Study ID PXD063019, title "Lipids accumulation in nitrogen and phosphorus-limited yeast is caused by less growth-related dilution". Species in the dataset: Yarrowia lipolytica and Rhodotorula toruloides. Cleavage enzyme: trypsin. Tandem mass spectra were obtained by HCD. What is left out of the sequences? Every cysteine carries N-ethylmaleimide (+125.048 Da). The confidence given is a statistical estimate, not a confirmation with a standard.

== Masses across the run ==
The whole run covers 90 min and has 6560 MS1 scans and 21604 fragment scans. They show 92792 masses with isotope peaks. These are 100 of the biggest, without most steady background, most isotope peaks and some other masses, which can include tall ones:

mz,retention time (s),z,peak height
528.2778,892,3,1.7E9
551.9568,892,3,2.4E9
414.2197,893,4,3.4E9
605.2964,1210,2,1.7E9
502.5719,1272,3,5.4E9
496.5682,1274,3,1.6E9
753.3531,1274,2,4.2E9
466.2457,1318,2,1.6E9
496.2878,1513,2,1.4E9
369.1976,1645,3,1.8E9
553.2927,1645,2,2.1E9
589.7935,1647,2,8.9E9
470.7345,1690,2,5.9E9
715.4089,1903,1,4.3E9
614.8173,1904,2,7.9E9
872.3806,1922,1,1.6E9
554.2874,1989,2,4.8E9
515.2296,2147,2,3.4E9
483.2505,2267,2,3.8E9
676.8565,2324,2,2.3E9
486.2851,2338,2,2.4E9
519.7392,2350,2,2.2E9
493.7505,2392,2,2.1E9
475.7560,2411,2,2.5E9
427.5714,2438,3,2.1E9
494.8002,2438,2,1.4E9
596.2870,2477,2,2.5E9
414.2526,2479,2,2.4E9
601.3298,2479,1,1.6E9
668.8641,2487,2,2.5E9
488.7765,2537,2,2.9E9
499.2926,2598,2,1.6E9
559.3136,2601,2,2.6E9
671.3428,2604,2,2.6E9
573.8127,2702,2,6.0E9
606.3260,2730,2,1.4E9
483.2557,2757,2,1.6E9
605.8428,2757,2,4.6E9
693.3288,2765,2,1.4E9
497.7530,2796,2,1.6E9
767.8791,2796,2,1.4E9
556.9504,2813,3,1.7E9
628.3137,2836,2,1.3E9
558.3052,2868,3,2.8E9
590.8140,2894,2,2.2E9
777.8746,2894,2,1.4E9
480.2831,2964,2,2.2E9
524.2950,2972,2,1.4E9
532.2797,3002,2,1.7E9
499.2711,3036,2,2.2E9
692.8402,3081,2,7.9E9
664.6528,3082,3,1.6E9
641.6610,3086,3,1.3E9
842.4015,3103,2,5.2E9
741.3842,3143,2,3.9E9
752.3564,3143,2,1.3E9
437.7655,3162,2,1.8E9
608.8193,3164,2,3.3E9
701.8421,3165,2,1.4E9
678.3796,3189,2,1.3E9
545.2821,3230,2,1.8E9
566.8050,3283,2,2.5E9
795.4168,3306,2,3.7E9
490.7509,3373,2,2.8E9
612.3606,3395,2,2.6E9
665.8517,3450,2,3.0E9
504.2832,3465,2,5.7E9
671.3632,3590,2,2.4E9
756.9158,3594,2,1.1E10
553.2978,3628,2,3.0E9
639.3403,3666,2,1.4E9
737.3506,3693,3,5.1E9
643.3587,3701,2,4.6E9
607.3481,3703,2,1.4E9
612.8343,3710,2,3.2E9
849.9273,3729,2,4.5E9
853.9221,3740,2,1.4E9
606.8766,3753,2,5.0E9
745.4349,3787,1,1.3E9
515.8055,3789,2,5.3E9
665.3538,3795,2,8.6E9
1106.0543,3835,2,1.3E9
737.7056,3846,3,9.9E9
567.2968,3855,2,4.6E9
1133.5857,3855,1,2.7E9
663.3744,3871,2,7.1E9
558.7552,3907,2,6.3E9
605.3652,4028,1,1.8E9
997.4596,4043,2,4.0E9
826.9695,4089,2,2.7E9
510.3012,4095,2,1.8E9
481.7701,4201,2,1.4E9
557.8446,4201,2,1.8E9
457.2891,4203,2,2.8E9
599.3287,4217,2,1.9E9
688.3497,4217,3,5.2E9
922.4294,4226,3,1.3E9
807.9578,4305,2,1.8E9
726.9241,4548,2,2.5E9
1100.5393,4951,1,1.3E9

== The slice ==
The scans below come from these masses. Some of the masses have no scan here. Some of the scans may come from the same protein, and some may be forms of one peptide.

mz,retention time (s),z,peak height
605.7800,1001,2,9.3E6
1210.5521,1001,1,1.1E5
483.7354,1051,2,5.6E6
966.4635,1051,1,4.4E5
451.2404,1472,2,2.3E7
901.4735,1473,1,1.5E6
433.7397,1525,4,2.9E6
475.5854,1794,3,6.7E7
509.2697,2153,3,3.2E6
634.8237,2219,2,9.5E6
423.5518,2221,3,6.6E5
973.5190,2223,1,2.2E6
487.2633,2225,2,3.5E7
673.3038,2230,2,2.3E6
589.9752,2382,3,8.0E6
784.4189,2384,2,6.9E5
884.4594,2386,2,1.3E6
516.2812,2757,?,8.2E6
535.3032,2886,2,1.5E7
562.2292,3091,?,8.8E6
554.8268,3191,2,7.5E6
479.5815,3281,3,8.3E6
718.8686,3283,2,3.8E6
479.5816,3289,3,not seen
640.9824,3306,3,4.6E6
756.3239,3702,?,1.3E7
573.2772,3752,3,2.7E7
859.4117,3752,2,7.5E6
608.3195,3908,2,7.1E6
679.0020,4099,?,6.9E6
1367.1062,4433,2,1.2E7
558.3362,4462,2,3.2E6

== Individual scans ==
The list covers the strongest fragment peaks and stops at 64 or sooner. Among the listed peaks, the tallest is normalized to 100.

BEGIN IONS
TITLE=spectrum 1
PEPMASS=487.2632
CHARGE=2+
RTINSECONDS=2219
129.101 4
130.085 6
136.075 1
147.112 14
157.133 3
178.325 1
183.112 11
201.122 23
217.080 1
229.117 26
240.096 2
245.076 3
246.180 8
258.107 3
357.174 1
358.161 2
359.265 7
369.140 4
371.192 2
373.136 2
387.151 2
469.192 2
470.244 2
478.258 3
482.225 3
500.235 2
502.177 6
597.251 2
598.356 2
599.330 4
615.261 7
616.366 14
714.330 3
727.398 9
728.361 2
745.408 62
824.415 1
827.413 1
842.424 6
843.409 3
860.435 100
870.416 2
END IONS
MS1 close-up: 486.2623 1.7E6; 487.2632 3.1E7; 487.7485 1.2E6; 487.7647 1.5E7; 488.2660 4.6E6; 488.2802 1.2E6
Call: LDEQELVK
Estimated confidence: 0.99
Protein: NAD-specific glutamate dehydrogenase (FGENESH: predicted gene_11.148, A0A0K3CRL7)
Peaks accounted for:
129.10 → y1-H2O
130.09 → y1-NH3
147.11 → y1
201.12 → a2
217.08 → int(DE-CO)
229.12 → b2
240.10 → int(EQ-H2O)
245.08 → int(DE)
246.18 → y2
258.11 → int(EQ)
358.16 → b3
359.27 → y3
369.14 → int(EQE-H2O)
371.19 → int(QEL)
373.14 → int(DEQ)
387.15 → int(EQE)
469.19 → b4-NH3
478.26 → precursor-H2O(2+)
500.24 → int(EQEL)
502.18 → int(DEQE)
597.25 → b5-H2O
598.36 → y5-H2O
615.26 → b5
616.37 → y5
727.40 → y6-H2O
745.41 → y6
827.41 → b7
842.42 → y7-H2O
843.41 → y7-NH3
860.44 → y7

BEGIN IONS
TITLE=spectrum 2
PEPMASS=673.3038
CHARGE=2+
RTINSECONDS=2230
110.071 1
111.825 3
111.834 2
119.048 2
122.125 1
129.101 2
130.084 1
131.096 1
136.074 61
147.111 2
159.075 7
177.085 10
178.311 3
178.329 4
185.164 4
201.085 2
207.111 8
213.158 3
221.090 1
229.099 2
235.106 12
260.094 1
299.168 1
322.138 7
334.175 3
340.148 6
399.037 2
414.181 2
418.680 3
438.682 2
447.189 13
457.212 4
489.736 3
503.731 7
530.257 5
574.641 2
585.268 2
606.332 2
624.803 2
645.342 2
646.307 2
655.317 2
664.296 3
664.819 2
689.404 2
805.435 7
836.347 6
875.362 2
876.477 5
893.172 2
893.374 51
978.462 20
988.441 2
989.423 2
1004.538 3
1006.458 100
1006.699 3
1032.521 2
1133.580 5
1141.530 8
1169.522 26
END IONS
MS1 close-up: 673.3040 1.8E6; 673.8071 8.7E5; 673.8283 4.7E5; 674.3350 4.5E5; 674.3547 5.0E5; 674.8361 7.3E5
Call: RANDSEYGLYAS
Estimated confidence: 0.85
Protein: Aldehyde/histidinol dehydrogenase (FGENESH: predicted gene_15.61, A0A0K3CMN4)
Peaks accounted for:
136.07 → immonium Y
159.08 → y2-H2O
177.09 → y2
207.11 → int(YA-CO)
221.09 → int(YG)
235.11 → int(YA)
322.14 → y3-H2O
334.18 → int(YGL)
340.15 → y3
418.68 → b7(2+)
438.68 → b8-NH3(2+)
447.19 → b8(2+)
457.21 → b4
503.73 → b9(2+)
585.27 → b10(2+)
655.32 → y6-H2O
664.30 → precursor-H2O(2+)
836.35 → b7
875.36 → b8-H2O
893.37 → b8
978.46 → a9
988.44 → b9-H2O
989.42 → b9-NH3
1006.46 → b9
1141.53 → a10
1169.52 → b10

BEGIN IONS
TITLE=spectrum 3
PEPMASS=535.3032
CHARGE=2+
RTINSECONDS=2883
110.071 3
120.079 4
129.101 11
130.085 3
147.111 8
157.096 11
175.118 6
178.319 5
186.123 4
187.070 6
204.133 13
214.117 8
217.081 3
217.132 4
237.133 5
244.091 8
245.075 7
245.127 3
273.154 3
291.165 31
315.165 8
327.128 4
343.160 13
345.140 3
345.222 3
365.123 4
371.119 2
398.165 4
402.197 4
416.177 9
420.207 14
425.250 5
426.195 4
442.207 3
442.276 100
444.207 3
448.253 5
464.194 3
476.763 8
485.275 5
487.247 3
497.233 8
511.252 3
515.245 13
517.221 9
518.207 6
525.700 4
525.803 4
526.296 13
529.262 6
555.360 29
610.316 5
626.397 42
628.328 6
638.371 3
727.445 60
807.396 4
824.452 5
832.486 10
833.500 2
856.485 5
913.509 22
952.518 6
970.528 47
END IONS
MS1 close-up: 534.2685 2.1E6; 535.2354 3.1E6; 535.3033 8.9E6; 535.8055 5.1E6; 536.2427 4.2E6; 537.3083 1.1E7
Call: VGGETAIPGLR
Estimated confidence: 0.99
Protein: Glycylpeptide N-tetradecanoyltransferase (AAT19DRAFT_15158, A0A2T0A6E8)
Peaks accounted for:
129.10 → a2
157.10 → b2
175.12 → y1
186.12 → a3
187.07 → int(GE)
214.12 → b3
244.09 → int(GGE)
315.17 → a4
343.16 → b4
345.14 → int(GGET)
345.22 → y3
425.25 → y4-NH3
426.20 → b5-H2O
442.28 → y4
444.21 → b5
448.25 → y9-H2O(2+)
476.76 → y10-H2O(2+)
487.25 → a6
497.23 → b6-H2O
515.25 → b6
526.30 → precursor-H2O(2+)
555.36 → y5
610.32 → b7-H2O
626.40 → y6
628.33 → b7
727.45 → y7
856.49 → y8
913.51 → y9
952.52 → y10-H2O
970.53 → y10

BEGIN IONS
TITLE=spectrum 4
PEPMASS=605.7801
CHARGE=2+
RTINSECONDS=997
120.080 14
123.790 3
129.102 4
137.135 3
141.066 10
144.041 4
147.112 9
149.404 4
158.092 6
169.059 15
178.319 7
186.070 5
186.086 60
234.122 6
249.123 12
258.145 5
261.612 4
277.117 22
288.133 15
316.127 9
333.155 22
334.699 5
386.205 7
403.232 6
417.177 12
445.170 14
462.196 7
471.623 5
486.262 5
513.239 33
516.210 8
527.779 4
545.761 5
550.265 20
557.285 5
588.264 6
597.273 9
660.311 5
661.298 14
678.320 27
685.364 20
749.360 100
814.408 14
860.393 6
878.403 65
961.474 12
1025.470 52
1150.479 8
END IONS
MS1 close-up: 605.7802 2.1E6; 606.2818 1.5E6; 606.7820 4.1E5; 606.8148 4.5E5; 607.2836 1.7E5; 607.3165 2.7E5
Call: ANFEAQM[Oxidation]QQK
Estimated confidence: 0.99
Protein: Lysine--tRNA ligase (FGENESH: predicted gene_2.35, A0A0K3C937)
Peaks accounted for:
120.08 → immonium F
129.10 → y1-H2O
147.11 → y1
158.09 → a2
169.06 → b2-NH3
186.09 → b2
249.12 → int(FE-CO)
258.15 → y2-NH3
277.12 → int(FE)
316.13 → b3-NH3
333.16 → b3
386.21 → y3-NH3
403.23 → y3
445.17 → b4-NH3
462.20 → b4
513.24 → y8(2+)
516.21 → b5-NH3
550.27 → y4
597.27 → precursor-NH3(2+)
661.30 → b6
678.32 → y5
685.36 → y6-CH4SO
749.36 → y6
814.41 → y7-CH4SO
860.39 → y7-H2O
878.40 → y7
961.47 → y8-CH4SO
1025.47 → y8

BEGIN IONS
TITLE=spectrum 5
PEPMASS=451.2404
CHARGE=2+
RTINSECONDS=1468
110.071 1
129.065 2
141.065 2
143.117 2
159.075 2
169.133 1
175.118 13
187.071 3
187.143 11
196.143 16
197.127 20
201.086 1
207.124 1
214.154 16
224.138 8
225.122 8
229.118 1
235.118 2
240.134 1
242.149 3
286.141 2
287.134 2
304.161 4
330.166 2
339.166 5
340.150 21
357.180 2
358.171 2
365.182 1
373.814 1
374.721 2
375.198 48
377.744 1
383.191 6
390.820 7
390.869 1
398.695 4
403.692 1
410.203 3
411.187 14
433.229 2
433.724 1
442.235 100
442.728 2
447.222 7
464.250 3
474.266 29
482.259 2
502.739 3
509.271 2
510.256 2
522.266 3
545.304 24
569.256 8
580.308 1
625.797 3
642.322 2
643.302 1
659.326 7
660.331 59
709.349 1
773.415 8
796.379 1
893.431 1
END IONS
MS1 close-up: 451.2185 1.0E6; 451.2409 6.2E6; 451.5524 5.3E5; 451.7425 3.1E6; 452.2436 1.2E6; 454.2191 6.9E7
Call: QLDAVAER
Estimated confidence: 0.99
Protein: Glycylpeptide N-tetradecanoyltransferase (AAT19DRAFT_15158, A0A2T0A6E8)
Peaks accounted for:
159.08 → int(DA-CO)
175.12 → y1
187.07 → int(DA)
201.09 → int(AE)
214.15 → a2
224.14 → b2-H2O
225.12 → b2-NH3
229.12 → int(LD)
242.15 → b2
286.14 → int(DAV)
287.13 → y2-NH3
304.16 → y2
339.17 → b3-H2O
340.15 → b3-NH3
357.18 → b3
358.17 → y3-NH3
375.20 → y3
410.20 → b4-H2O
411.19 → b4-NH3
442.24 → precursor-H2O(2+)
442.73 → precursor-NH3(2+)
474.27 → y4
509.27 → b5-H2O
510.26 → b5-NH3
545.30 → y5
580.31 → b6-H2O
642.32 → y6-H2O
643.30 → y6-NH3
660.33 → y6
709.35 → b7-H2O
773.42 → y7

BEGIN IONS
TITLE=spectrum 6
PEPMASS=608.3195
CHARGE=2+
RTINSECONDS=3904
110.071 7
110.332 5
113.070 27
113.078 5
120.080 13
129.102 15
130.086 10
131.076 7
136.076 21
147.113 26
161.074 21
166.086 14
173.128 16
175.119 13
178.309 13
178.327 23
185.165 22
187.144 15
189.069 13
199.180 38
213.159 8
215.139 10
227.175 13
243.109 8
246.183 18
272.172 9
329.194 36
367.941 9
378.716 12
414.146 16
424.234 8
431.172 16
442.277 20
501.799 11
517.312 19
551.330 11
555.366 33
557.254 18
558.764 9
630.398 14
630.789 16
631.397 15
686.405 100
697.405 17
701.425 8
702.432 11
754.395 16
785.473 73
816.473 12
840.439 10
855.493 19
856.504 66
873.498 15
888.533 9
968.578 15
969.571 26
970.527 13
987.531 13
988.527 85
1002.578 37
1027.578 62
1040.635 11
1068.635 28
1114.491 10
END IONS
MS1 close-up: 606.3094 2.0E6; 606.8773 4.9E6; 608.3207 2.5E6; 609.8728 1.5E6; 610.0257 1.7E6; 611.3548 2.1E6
Call: GMGNAVMLLGPR
Estimated confidence: 0.99
Protein: Origin recognition complex (ORC) subunit 4 C-terminus-domain containing protein (AAT19DRAFT_14135, A0A2T0AAS4)
Peaks accounted for:
161.07 → a2
175.12 → y1
189.07 → b2
243.11 → int(GNA)
272.17 → y2
329.19 → y3
414.15 → b5-NH3
431.17 → b5
442.28 → y4
555.37 → y5
686.41 → y6
785.47 → y7
856.50 → y8
1027.58 → y10

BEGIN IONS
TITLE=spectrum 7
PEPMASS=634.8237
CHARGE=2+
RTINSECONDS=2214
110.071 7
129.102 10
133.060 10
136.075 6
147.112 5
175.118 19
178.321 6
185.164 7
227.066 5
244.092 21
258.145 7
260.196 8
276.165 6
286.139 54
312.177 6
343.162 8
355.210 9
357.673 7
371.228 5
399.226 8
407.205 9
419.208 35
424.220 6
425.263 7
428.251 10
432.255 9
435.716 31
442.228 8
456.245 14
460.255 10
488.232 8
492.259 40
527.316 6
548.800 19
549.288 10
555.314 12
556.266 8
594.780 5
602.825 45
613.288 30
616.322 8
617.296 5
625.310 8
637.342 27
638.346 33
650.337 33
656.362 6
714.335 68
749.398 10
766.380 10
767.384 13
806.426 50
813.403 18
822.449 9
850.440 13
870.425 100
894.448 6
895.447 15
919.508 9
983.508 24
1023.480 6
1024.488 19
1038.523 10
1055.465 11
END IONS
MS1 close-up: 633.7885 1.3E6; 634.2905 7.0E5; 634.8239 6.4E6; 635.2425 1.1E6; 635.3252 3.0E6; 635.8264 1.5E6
Call: GDILGVTGHPM[Oxidation]R
Estimated confidence: 0.99
Protein: Lysine--tRNA ligase (FGENESH: predicted gene_2.35, A0A0K3C937)
Peaks accounted for:
110.07 → immonium H
175.12 → y1
258.15 → a3
286.14 → b3
355.21 → y3-CH4SO
357.67 → y6(2+)
371.23 → a4
399.23 → b4
407.21 → y7(2+)
419.21 → y3
428.25 → a5
435.72 → y8(2+)
456.25 → b5
492.26 → y9(2+)
527.32 → a6
548.80 → y10(2+)
549.29 → y5-CH4SO
555.31 → b6
556.27 → y4
602.83 → precursor-CH4SO(2+)
613.29 → y5
638.35 → b7-H2O
650.34 → y6-CH4SO
656.36 → b7
714.34 → y6
806.43 → y8-CH4SO
813.40 → y7
822.45 → a9
850.44 → b9
870.43 → y8
919.51 → y9-CH4SO
983.51 → y9

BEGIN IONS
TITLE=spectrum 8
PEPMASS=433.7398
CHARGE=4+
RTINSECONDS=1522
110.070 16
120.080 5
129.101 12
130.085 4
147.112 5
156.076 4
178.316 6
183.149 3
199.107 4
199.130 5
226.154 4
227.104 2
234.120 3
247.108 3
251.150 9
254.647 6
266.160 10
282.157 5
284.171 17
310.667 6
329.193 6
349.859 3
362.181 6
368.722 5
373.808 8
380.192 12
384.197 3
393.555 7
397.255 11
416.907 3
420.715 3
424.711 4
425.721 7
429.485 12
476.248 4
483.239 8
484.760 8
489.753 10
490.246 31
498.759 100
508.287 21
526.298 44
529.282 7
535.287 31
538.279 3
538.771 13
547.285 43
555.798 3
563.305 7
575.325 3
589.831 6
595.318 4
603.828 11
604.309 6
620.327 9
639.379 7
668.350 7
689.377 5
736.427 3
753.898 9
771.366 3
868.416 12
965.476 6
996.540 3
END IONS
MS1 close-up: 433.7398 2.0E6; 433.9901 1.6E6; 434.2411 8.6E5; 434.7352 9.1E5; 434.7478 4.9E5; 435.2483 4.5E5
Call: KPEEVRQEPIELHK
Estimated confidence: 0.99
Protein: Glycylpeptide N-tetradecanoyltransferase (AAT19DRAFT_15158, A0A2T0A6E8)
Peaks accounted for:
110.07 → immonium H
129.10 → y1-H2O
130.09 → y1-NH3
147.11 → y1
199.11 → int(PE-CO)
199.13 → y3(2+)
226.15 → b2
227.10 → int(PE)
251.15 → int(LH)
254.65 → y4-H2O(2+)
266.16 → y2-H2O
284.17 → y2
362.18 → int(ELH-H2O)
368.72 → y6(2+)
380.19 → int(ELH)
397.26 → y3
416.91 → y10(3+)
425.72 → b7-NH3(2+)
429.49 → precursor-NH3(4+)
489.75 → b8-H2O(2+)
490.25 → b8-NH3(2+)
498.76 → b8(2+)
508.29 → y4-H2O
526.30 → y4
529.28 → b13(3+)
535.29 → y13(3+)
538.28 → b9-H2O(2+)
538.77 → b9-NH3(2+)
547.29 → b9(2+)
575.33 → y9(2+)
595.32 → b10-NH3(2+)
603.83 → b10(2+)
639.38 → y5
668.35 → b11(2+)
689.38 → y11(2+)
736.43 → y6
753.90 → y12(2+)

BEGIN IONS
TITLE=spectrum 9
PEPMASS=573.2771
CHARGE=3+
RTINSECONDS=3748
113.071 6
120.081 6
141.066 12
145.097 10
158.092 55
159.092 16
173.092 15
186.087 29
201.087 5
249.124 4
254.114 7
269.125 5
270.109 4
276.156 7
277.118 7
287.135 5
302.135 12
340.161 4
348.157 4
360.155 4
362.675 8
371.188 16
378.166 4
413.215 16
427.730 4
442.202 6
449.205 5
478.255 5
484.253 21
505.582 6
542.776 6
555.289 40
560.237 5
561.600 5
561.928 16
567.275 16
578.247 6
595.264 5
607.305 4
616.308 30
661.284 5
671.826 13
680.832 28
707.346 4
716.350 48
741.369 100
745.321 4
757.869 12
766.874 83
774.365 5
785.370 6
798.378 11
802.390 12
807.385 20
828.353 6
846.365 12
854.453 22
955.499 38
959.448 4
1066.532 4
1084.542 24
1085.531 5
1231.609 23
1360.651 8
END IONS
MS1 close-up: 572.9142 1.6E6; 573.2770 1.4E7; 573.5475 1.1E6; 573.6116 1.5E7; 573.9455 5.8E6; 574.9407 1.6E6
Call: NATAEFETIWAAHEK
Estimated confidence: 0.99
Protein: NAD-specific glutamate dehydrogenase (FGENESH: predicted gene_11.148, A0A0K3CRL7)
Peaks accounted for:
120.08 → immonium F
145.10 → int(AT-CO)
158.09 → a2
159.09 → immonium W
173.09 → int(AT)
186.09 → b2
201.09 → int(AE)
249.12 → int(EF-CO)
269.13 → b3-H2O
270.11 → b3-NH3
276.16 → y2
277.12 → int(EF)
287.14 → b3
302.14 → int(TAE)
340.16 → b4-H2O
348.16 → int(AEF)
360.16 → int(FET-H2O)
362.68 → y6-NH3(2+)
371.19 → y6(2+)
378.17 → int(FET)
413.22 → y3
427.73 → y7(2+)
449.21 → int(TAEF)
478.26 → y8(2+)
484.25 → y4
542.78 → y9(2+)
555.29 → y5
567.28 → precursor-H2O(3+)
607.31 → y10-H2O(2+)
616.31 → y10(2+)
671.83 → y11-H2O(2+)
680.83 → y11(2+)
707.35 → y12-H2O(2+)
716.35 → y12(2+)
741.37 → y6
745.32 → b7-H2O
757.87 → y13-H2O(2+)
766.87 → y13(2+)
802.39 → y14(2+)
846.37 → b8-H2O
854.45 → y7
955.50 → y8
959.45 → b9-H2O
1066.53 → y9-H2O
1084.54 → y9
1231.61 → y10
1360.65 → y11

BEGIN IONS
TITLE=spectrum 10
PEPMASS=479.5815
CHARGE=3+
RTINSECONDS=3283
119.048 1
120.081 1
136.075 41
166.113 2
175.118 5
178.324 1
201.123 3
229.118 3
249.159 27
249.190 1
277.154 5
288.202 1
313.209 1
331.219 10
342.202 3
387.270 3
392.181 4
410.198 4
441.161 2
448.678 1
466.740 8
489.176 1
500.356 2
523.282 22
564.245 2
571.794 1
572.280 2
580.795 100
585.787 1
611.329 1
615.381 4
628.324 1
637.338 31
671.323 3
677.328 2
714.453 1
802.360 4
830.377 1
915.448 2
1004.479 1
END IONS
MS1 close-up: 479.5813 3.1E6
Call: YLDLIMNQDRR
Estimated confidence: 0.99
Protein: Lysine--tRNA ligase (FGENESH: predicted gene_2.35, A0A0K3C937)
Peaks accounted for:
136.08 → immonium Y
166.11 → y2(2+)
175.12 → y1
201.12 → int(LD-CO)
229.12 → int(LD)
249.16 → a2
277.15 → b2
313.21 → y2-H2O
331.22 → y2
342.20 → int(LDL)
392.18 → b3
410.20 → y6(2+)
466.74 → y7(2+)
489.18 → int(MNQD)
523.28 → y8(2+)
571.79 → y9-H2O(2+)
572.28 → y9-NH3(2+)
580.80 → y9(2+)
637.34 → y10(2+)
671.32 → y5-NH3
802.36 → y6-NH3
915.45 → y7-NH3

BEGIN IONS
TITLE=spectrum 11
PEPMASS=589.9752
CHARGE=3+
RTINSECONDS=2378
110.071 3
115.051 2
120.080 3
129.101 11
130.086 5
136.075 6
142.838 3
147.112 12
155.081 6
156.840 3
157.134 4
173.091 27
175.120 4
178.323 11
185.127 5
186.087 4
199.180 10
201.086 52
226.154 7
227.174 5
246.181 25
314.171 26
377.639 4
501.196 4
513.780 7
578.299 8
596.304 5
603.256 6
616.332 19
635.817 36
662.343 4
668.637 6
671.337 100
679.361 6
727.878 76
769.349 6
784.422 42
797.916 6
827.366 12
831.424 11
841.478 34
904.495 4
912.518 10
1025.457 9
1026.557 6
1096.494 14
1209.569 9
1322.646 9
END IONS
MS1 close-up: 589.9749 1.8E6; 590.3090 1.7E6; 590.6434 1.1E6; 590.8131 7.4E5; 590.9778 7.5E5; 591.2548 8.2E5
Call: AELLADENAPKPTGDVK
Estimated confidence: 0.99
Protein: RNA helicase (FGENESH: predicted gene_2.433, A0A0K3C944)
Peaks accounted for:
129.10 → y1-H2O
130.09 → y1-NH3
147.11 → y1
157.13 → int(LA-CO)
173.09 → a2
185.13 → int(LA)
186.09 → int(NA)
199.18 → int(LL-CO)
201.09 → b2
226.15 → int(PK)
227.17 → int(LL)
246.18 → y2
314.17 → b3
513.78 → y10(2+)
578.30 → y11(2+)
596.30 → int(PKPTGD)
616.33 → y6
635.82 → y12(2+)
671.34 → y13(2+)
727.88 → y14(2+)
784.42 → y15(2+)
841.48 → y8
912.52 → y9
1026.56 → y10

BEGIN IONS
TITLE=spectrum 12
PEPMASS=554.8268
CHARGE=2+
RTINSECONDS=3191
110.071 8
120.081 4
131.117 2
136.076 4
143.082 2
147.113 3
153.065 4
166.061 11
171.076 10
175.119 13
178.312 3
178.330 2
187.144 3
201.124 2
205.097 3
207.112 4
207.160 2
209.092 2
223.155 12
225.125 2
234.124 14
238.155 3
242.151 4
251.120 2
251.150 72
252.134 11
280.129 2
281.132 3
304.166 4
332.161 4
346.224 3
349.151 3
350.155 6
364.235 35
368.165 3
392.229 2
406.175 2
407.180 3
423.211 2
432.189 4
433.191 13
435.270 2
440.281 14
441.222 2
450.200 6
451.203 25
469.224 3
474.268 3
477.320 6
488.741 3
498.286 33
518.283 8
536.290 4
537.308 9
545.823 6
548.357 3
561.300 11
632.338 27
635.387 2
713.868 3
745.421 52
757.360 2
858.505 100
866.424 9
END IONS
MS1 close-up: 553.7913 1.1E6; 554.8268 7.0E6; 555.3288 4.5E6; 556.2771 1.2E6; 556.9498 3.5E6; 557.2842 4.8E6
Call: LHLLASIADR
Estimated confidence: 0.99
Protein: RNA helicase (FGENESH: predicted gene_2.433, A0A0K3C944)
Peaks accounted for:
110.07 → immonium H
175.12 → y1
201.12 → int(SI)
223.16 → a2
251.15 → b2
346.22 → b3-H2O
364.24 → b3
435.27 → int(HLLA)
474.27 → y4
477.32 → b4
498.29 → y9(2+)
545.82 → precursor-H2O(2+)
548.36 → b5
561.30 → y5
632.34 → y6
635.39 → b6
745.42 → y7
858.51 → y8

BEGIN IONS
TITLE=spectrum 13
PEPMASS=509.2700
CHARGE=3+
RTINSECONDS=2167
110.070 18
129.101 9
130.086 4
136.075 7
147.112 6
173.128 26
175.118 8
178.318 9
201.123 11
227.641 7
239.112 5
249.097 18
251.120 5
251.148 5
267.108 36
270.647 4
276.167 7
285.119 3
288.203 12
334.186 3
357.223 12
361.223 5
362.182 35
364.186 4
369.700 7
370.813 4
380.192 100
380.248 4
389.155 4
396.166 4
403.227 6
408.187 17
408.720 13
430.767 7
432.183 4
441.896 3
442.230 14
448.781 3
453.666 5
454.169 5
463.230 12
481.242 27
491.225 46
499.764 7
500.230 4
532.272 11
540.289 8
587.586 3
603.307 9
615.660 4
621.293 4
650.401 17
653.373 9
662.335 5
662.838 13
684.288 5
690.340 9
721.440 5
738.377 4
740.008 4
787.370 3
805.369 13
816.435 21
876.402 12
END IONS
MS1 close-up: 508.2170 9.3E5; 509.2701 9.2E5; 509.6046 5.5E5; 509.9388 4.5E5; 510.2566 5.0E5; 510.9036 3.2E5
Call: SRIPPVADSAEVER
Estimated confidence: 0.99
Protein: Geranylgeranyl transferase type-2 subunit alpha (FGENESH: predicted gene_6.149, A0A0K3CJM8)
Peaks accounted for:
175.12 → y1
227.64 → b4(2+)
276.17 → b5(2+)
357.22 → b3
361.22 → b7(2+)
403.23 → y3
532.27 → y4
603.31 → y5
650.40 → b6
690.34 → y6
721.44 → b7
805.37 → y7
876.40 → y8

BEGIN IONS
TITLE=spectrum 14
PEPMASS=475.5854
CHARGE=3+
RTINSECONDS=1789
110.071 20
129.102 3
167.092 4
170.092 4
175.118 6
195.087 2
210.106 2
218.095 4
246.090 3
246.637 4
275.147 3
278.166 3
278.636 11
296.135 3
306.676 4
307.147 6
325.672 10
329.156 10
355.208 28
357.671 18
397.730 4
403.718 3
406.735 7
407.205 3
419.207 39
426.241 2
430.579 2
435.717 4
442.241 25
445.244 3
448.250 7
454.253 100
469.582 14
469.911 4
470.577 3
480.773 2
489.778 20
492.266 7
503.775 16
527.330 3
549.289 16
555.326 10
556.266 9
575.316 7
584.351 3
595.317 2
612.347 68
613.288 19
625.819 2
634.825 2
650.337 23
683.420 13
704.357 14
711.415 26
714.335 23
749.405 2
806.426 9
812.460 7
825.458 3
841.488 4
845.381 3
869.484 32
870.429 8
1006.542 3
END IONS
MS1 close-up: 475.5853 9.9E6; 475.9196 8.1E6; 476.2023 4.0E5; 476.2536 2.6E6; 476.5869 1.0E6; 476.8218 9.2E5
Against scan 7, this peptide measures about 156.10 Da heavier. Shared peaks include scan 7's y3, y4, y5, y6, y6(2+), y7(2+), y8 and y8(2+). Moved by the same mass: scan 7's b3 to 442.24 (b4 here), b4 to 555.33 (b5 here), b5 to 612.35 (b6 here), b6 to 711.42 (b7 here), b7 to 812.46 (b8 here).
Call: RGDILGVTGHPM[Oxidation]R
Estimated confidence: 0.99
Protein: Lysine--tRNA ligase (FGENESH: predicted gene_2.35, A0A0K3C937)
Peaks accounted for:
110.07 → immonium H
167.09 → int(GH-CO)
175.12 → y1
195.09 → int(GH)
210.11 → y3(2+)
246.64 → y4-CH4SO(2+)
275.15 → y5-CH4SO(2+)
278.17 → b5(2+)
278.64 → y4(2+)
296.14 → int(TGH)
306.68 → b6(2+)
307.15 → y5(2+)
325.67 → y6-CH4SO(2+)
329.16 → b3
355.21 → y3-CH4SO
357.67 → y6(2+)
397.73 → b8-H2O(2+)
403.72 → y8-CH4SO(2+)
406.74 → b8(2+)
407.21 → y7(2+)
419.21 → y3
426.24 → b9-H2O(2+)
435.72 → y8(2+)
442.24 → b4
454.25 → precursor-CH4SO(3+)
469.58 → precursor-H2O(3+)
469.91 → precursor-NH3(3+)
492.27 → y4-CH4SO
503.78 → b10(2+)
527.33 → a5
549.29 → y5-CH4SO
555.33 → b5
556.27 → y4
584.35 → a6
595.32 → b6-NH3
612.35 → b6
613.29 → y5
625.82 → b12(2+)
634.83 → y12(2+)
650.34 → y6-CH4SO
683.42 → a7
711.42 → b7
714.34 → y6
749.41 → y7-CH4SO
806.43 → y8-CH4SO
812.46 → b8
841.49 → a9
869.48 → b9
870.43 → y8
1006.54 → b10

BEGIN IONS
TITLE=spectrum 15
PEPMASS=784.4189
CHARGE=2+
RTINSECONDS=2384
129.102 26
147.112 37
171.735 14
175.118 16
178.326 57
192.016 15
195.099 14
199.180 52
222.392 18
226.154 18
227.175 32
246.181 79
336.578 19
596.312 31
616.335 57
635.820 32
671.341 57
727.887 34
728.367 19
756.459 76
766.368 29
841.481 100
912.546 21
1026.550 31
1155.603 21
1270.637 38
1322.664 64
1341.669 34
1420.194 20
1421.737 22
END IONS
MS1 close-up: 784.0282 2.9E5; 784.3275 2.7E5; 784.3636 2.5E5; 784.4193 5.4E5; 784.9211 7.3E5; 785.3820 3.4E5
Against scan 11, this peptide measures about 200.08 Da lighter. Shared peaks include scan 11's y1, y2, y6, y8, y10, y12(2+), y13(2+) and y14(2+).
Call: LLADENAPKPTGDVK
Estimated confidence: 0.99
Protein: RNA helicase (FGENESH: predicted gene_2.433, A0A0K3C944)
Peaks accounted for:
129.10 → y1-H2O
147.11 → y1
199.18 → a2
226.15 → int(PK)
227.18 → b2
246.18 → y2
616.34 → y6
635.82 → y12(2+)
671.34 → y13(2+)
727.89 → y14(2+)
841.48 → y8
1026.55 → y10
1155.60 → y11
1270.64 → y12
1322.66 → b13
1341.67 → y13
1421.74 → b14

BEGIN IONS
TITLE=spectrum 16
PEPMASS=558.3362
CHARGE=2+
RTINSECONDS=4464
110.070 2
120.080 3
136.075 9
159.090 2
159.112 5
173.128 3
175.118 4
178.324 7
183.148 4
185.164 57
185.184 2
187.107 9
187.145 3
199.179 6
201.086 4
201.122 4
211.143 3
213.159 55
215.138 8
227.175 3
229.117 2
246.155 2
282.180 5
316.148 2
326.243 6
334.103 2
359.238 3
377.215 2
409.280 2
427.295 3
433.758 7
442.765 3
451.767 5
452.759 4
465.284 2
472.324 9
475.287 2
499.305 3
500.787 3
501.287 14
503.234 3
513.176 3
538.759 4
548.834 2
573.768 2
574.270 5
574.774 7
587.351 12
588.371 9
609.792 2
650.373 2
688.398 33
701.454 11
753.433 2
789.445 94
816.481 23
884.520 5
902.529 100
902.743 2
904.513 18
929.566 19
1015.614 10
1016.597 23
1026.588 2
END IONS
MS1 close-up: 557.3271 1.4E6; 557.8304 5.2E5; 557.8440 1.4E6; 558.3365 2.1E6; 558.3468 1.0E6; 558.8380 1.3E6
Call: VSLDLINTLK
Estimated confidence: 0.95
Protein: RNA helicase (FGENESH: predicted gene_2.433, A0A0K3C944)
Peaks accounted for:
159.11 → a2
187.11 → b2
282.18 → b3-H2O
465.28 → y8(2+)
475.29 → y4
588.37 → y5
701.45 → y6
816.48 → y7
929.57 → y8
1016.60 → y9

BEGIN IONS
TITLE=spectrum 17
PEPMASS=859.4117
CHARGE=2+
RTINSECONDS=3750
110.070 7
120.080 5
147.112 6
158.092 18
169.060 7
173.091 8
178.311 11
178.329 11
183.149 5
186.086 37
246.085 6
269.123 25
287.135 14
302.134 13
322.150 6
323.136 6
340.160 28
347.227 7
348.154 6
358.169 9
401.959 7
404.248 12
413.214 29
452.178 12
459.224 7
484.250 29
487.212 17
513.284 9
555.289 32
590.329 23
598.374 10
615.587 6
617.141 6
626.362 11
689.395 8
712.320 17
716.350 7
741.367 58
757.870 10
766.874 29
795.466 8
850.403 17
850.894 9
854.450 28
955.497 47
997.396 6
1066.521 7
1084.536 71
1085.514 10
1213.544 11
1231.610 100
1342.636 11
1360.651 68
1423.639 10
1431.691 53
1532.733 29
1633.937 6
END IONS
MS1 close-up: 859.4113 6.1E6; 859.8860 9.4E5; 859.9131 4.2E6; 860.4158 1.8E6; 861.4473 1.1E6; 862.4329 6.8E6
Same neutral mass as scan 9, at another charge and at about the same time. The peaks in common include that scan's y6, y7, y8, y9, y10, y11, y12(2+) and y13(2+).
Call: NATAEFETIWAAHEK
Estimated confidence: 0.99
Protein: NAD-specific glutamate dehydrogenase (FGENESH: predicted gene_11.148, A0A0K3CRL7)
Peaks accounted for:
110.07 → immonium H
120.08 → immonium F
147.11 → y1
158.09 → a2
169.06 → b2-NH3
173.09 → int(AT)
186.09 → b2
269.12 → b3-H2O
287.14 → b3
302.13 → int(TAE)
340.16 → b4-H2O
348.15 → int(AEF)
358.17 → b4
413.21 → y3
484.25 → y4
487.21 → b5
555.29 → y5
716.35 → y12(2+)
741.37 → y6
757.87 → y13-H2O(2+)
766.87 → y13(2+)
850.40 → precursor-H2O(2+)
850.89 → precursor-NH3(2+)
854.45 → y7
955.50 → y8
1066.52 → y9-H2O
1084.54 → y9
1231.61 → y10
1342.64 → y11-H2O
1360.65 → y11
1431.69 → y12
1532.73 → y13

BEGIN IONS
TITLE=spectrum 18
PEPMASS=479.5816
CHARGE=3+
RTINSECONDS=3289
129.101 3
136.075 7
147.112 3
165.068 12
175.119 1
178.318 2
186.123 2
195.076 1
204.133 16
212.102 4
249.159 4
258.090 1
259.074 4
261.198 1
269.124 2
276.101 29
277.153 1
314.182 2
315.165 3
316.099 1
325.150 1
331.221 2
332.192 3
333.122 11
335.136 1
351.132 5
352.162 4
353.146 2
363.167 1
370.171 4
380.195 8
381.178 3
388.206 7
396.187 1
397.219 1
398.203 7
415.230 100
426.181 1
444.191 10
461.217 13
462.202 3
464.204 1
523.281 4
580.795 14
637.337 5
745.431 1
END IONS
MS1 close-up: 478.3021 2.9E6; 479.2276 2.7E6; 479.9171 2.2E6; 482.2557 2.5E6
The same precursor as scan 10 and at about the same time. Recurring here: scan 10's b2, y1, y2, y8(2+), y9(2+) and y10(2+).
Call: YLDLIMNQDRR
Estimated confidence: 0.90
Protein: Lysine--tRNA ligase (FGENESH: predicted gene_2.35, A0A0K3C937)
Peaks accounted for:
136.08 → immonium Y
175.12 → y1
249.16 → a2
277.15 → b2
331.22 → y2
523.28 → y8(2+)
580.80 → y9(2+)
637.34 → y10(2+)

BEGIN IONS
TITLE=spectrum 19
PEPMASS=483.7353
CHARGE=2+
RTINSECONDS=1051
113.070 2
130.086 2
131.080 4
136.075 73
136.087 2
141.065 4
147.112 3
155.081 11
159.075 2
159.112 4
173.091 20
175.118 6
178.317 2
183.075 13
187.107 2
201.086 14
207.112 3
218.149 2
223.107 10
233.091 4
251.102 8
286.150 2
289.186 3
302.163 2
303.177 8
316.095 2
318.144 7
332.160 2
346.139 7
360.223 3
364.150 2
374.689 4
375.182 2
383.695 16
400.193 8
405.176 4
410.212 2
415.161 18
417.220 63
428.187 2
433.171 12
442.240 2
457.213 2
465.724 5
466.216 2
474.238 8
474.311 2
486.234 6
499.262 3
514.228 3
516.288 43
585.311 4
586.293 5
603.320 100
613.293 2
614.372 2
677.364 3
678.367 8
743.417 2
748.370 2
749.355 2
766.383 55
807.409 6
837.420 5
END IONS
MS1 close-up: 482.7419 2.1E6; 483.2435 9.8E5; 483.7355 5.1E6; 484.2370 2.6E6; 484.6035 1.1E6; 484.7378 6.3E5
Call: EAYSVNQR
Estimated confidence: 0.99
Protein: NAD-specific glutamate dehydrogenase (FGENESH: predicted gene_11.148, A0A0K3CRL7)
Peaks accounted for:
136.08 → immonium Y
159.11 → int(SV-CO)
173.09 → a2
175.12 → y1
183.08 → b2-H2O
187.11 → int(SV)
201.09 → b2
223.11 → int(YS-CO)
233.09 → int(YS-H2O)
251.10 → int(YS)
286.15 → y2-NH3
302.16 → y5(2+)
303.18 → y2
346.14 → b3-H2O
364.15 → b3
374.69 → y6-H2O(2+)
375.18 → y6-NH3(2+)
383.70 → y6(2+)
400.19 → y3-NH3
410.21 → y7-H2O(2+)
417.22 → y3
433.17 → b4-H2O
499.26 → y4-NH3
516.29 → y4
585.31 → y5-H2O
586.29 → y5-NH3
603.32 → y5
748.37 → y6-H2O
749.36 → y6-NH3
766.38 → y6
837.42 → y7

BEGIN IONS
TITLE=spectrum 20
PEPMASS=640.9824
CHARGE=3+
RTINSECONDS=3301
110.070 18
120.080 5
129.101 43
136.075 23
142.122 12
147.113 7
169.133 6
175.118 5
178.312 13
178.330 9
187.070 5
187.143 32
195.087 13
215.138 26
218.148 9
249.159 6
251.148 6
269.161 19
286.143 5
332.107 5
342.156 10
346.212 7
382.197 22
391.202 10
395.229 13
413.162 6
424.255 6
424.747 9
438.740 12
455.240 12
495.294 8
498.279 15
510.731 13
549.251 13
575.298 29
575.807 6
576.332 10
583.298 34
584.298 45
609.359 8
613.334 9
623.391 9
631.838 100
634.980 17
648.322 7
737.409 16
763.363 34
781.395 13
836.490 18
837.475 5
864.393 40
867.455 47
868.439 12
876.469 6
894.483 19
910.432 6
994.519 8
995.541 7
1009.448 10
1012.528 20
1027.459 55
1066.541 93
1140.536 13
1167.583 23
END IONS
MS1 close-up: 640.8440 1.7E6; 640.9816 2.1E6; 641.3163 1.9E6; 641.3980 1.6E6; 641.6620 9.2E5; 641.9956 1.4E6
Call: GHFIQPTIYTDVSEDAK
Estimated confidence: 0.99
Protein: Aldehyde/histidinol dehydrogenase (FGENESH: predicted gene_15.61, A0A0K3CMN4)
Peaks accounted for:
110.07 → immonium H
120.08 → immonium F
129.10 → y1-H2O
136.08 → immonium Y
147.11 → y1
195.09 → b2
218.15 → y2
332.11 → int(SED)
342.16 → b3
382.20 → b7-H2O(2+)
391.20 → b7(2+)
438.74 → b8-H2O(2+)
455.24 → b4
549.25 → y5
583.30 → b5
634.98 → precursor-H2O(3+)
648.32 → y6
781.40 → b7
864.39 → y8
876.47 → b8-H2O
894.48 → b8
1009.45 → y9-H2O
1027.46 → y9
1140.54 → y10

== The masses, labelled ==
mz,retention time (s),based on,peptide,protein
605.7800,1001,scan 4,ANFEAQM[Oxidation]QQK,Lysine--tRNA ligase (A0A0K3C937)
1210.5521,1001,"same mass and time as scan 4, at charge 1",ANFEAQM[Oxidation]QQK,Lysine--tRNA ligase (A0A0K3C937)
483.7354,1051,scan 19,EAYSVNQR,NAD-specific glutamate dehydrogenase (A0A0K3CRL7)
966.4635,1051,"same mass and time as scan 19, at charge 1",EAYSVNQR,NAD-specific glutamate dehydrogenase (A0A0K3CRL7)
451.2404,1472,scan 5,QLDAVAER,Glycylpeptide N-tetradecanoyltransferase (A0A2T0A6E8)
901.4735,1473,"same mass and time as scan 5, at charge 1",QLDAVAER,Glycylpeptide N-tetradecanoyltransferase (A0A2T0A6E8)
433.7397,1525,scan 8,KPEEVRQEPIELHK,Glycylpeptide N-tetradecanoyltransferase (A0A2T0A6E8)
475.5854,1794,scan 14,RGDILGVTGHPM[Oxidation]R,Lysine--tRNA ligase (A0A0K3C937)
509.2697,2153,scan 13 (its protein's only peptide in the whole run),SRIPPVADSAEVER,Geranylgeranyl transferase type-2 subunit alpha (A0A0K3CJM8) (rests on one peptide)
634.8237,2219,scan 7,GDILGVTGHPM[Oxidation]R,Lysine--tRNA ligase (A0A0K3C937)
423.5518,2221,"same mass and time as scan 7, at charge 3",GDILGVTGHPM[Oxidation]R,Lysine--tRNA ligase (A0A0K3C937)
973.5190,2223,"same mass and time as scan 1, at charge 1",LDEQELVK,NAD-specific glutamate dehydrogenase (A0A0K3CRL7)
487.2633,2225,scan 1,LDEQELVK,NAD-specific glutamate dehydrogenase (A0A0K3CRL7)
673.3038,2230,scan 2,RANDSEYGLYAS,Aldehyde/histidinol dehydrogenase (A0A0K3CMN4)
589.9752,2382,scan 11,AELLADENAPKPTGDVK,RNA helicase (A0A0K3C944)
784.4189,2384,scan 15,LLADENAPKPTGDVK,RNA helicase (A0A0K3C944)
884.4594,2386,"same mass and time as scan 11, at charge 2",AELLADENAPKPTGDVK,RNA helicase (A0A0K3C944)
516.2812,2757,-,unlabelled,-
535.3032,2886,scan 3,VGGETAIPGLR,Glycylpeptide N-tetradecanoyltransferase (A0A2T0A6E8)
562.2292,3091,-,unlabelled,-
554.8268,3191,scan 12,LHLLASIADR,RNA helicase (A0A0K3C944)
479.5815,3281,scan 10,YLDLIMNQDRR,Lysine--tRNA ligase (A0A0K3C937)
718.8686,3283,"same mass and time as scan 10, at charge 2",YLDLIMNQDRR,Lysine--tRNA ligase (A0A0K3C937)
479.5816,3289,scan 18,YLDLIMNQDRR,Lysine--tRNA ligase (A0A0K3C937)
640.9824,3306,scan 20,GHFIQPTIYTDVSEDAK,Aldehyde/histidinol dehydrogenase (A0A0K3CMN4)
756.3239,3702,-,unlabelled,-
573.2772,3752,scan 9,NATAEFETIWAAHEK,NAD-specific glutamate dehydrogenase (A0A0K3CRL7)
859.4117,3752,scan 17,NATAEFETIWAAHEK,NAD-specific glutamate dehydrogenase (A0A0K3CRL7)
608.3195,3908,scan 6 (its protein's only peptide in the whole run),GMGNAVMLLGPR,Origin recognition complex (ORC) subunit 4 C-terminus-domain containing protein (A0A2T0AAS4) (rests on one peptide)
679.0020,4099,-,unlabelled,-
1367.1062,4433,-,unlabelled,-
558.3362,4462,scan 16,VSLDLINTLK,RNA helicase (A0A0K3C944)

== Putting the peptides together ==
- Scans 1, 9, 17 and 19: 3 peptides of NAD-specific glutamate dehydrogenase (FGENESH: predicted gene_11.148, A0A0K3CRL7). These scans cover residues 211-218, 558-565 and 927-941 of its 1043 residues.
- Scans 2 and 20: 2 peptides of Aldehyde/histidinol dehydrogenase (FGENESH: predicted gene_15.61, A0A0K3CMN4). These scans cover residues 359-375 and 400-411 of its 481 residues.
- Scans 3, 5 and 8: 3 peptides of Glycylpeptide N-tetradecanoyltransferase (AAT19DRAFT_15158, A0A2T0A6E8). These scans cover residues 140-147, 222-235 and 410-420 of its 641 residues.
- Scans 4, 7, 10, 14 and 18: 4 peptides of Lysine--tRNA ligase (FGENESH: predicted gene_2.35, A0A0K3C937). These scans cover residues 232-244, 285-295 and 564-573 of its 653 residues.
- Scans 11, 12, 15 and 16: 4 peptides of RNA helicase (FGENESH: predicted gene_2.433, A0A0K3C944). These scans cover residues 42-51, 238-247 and 718-734 of its 817 residues.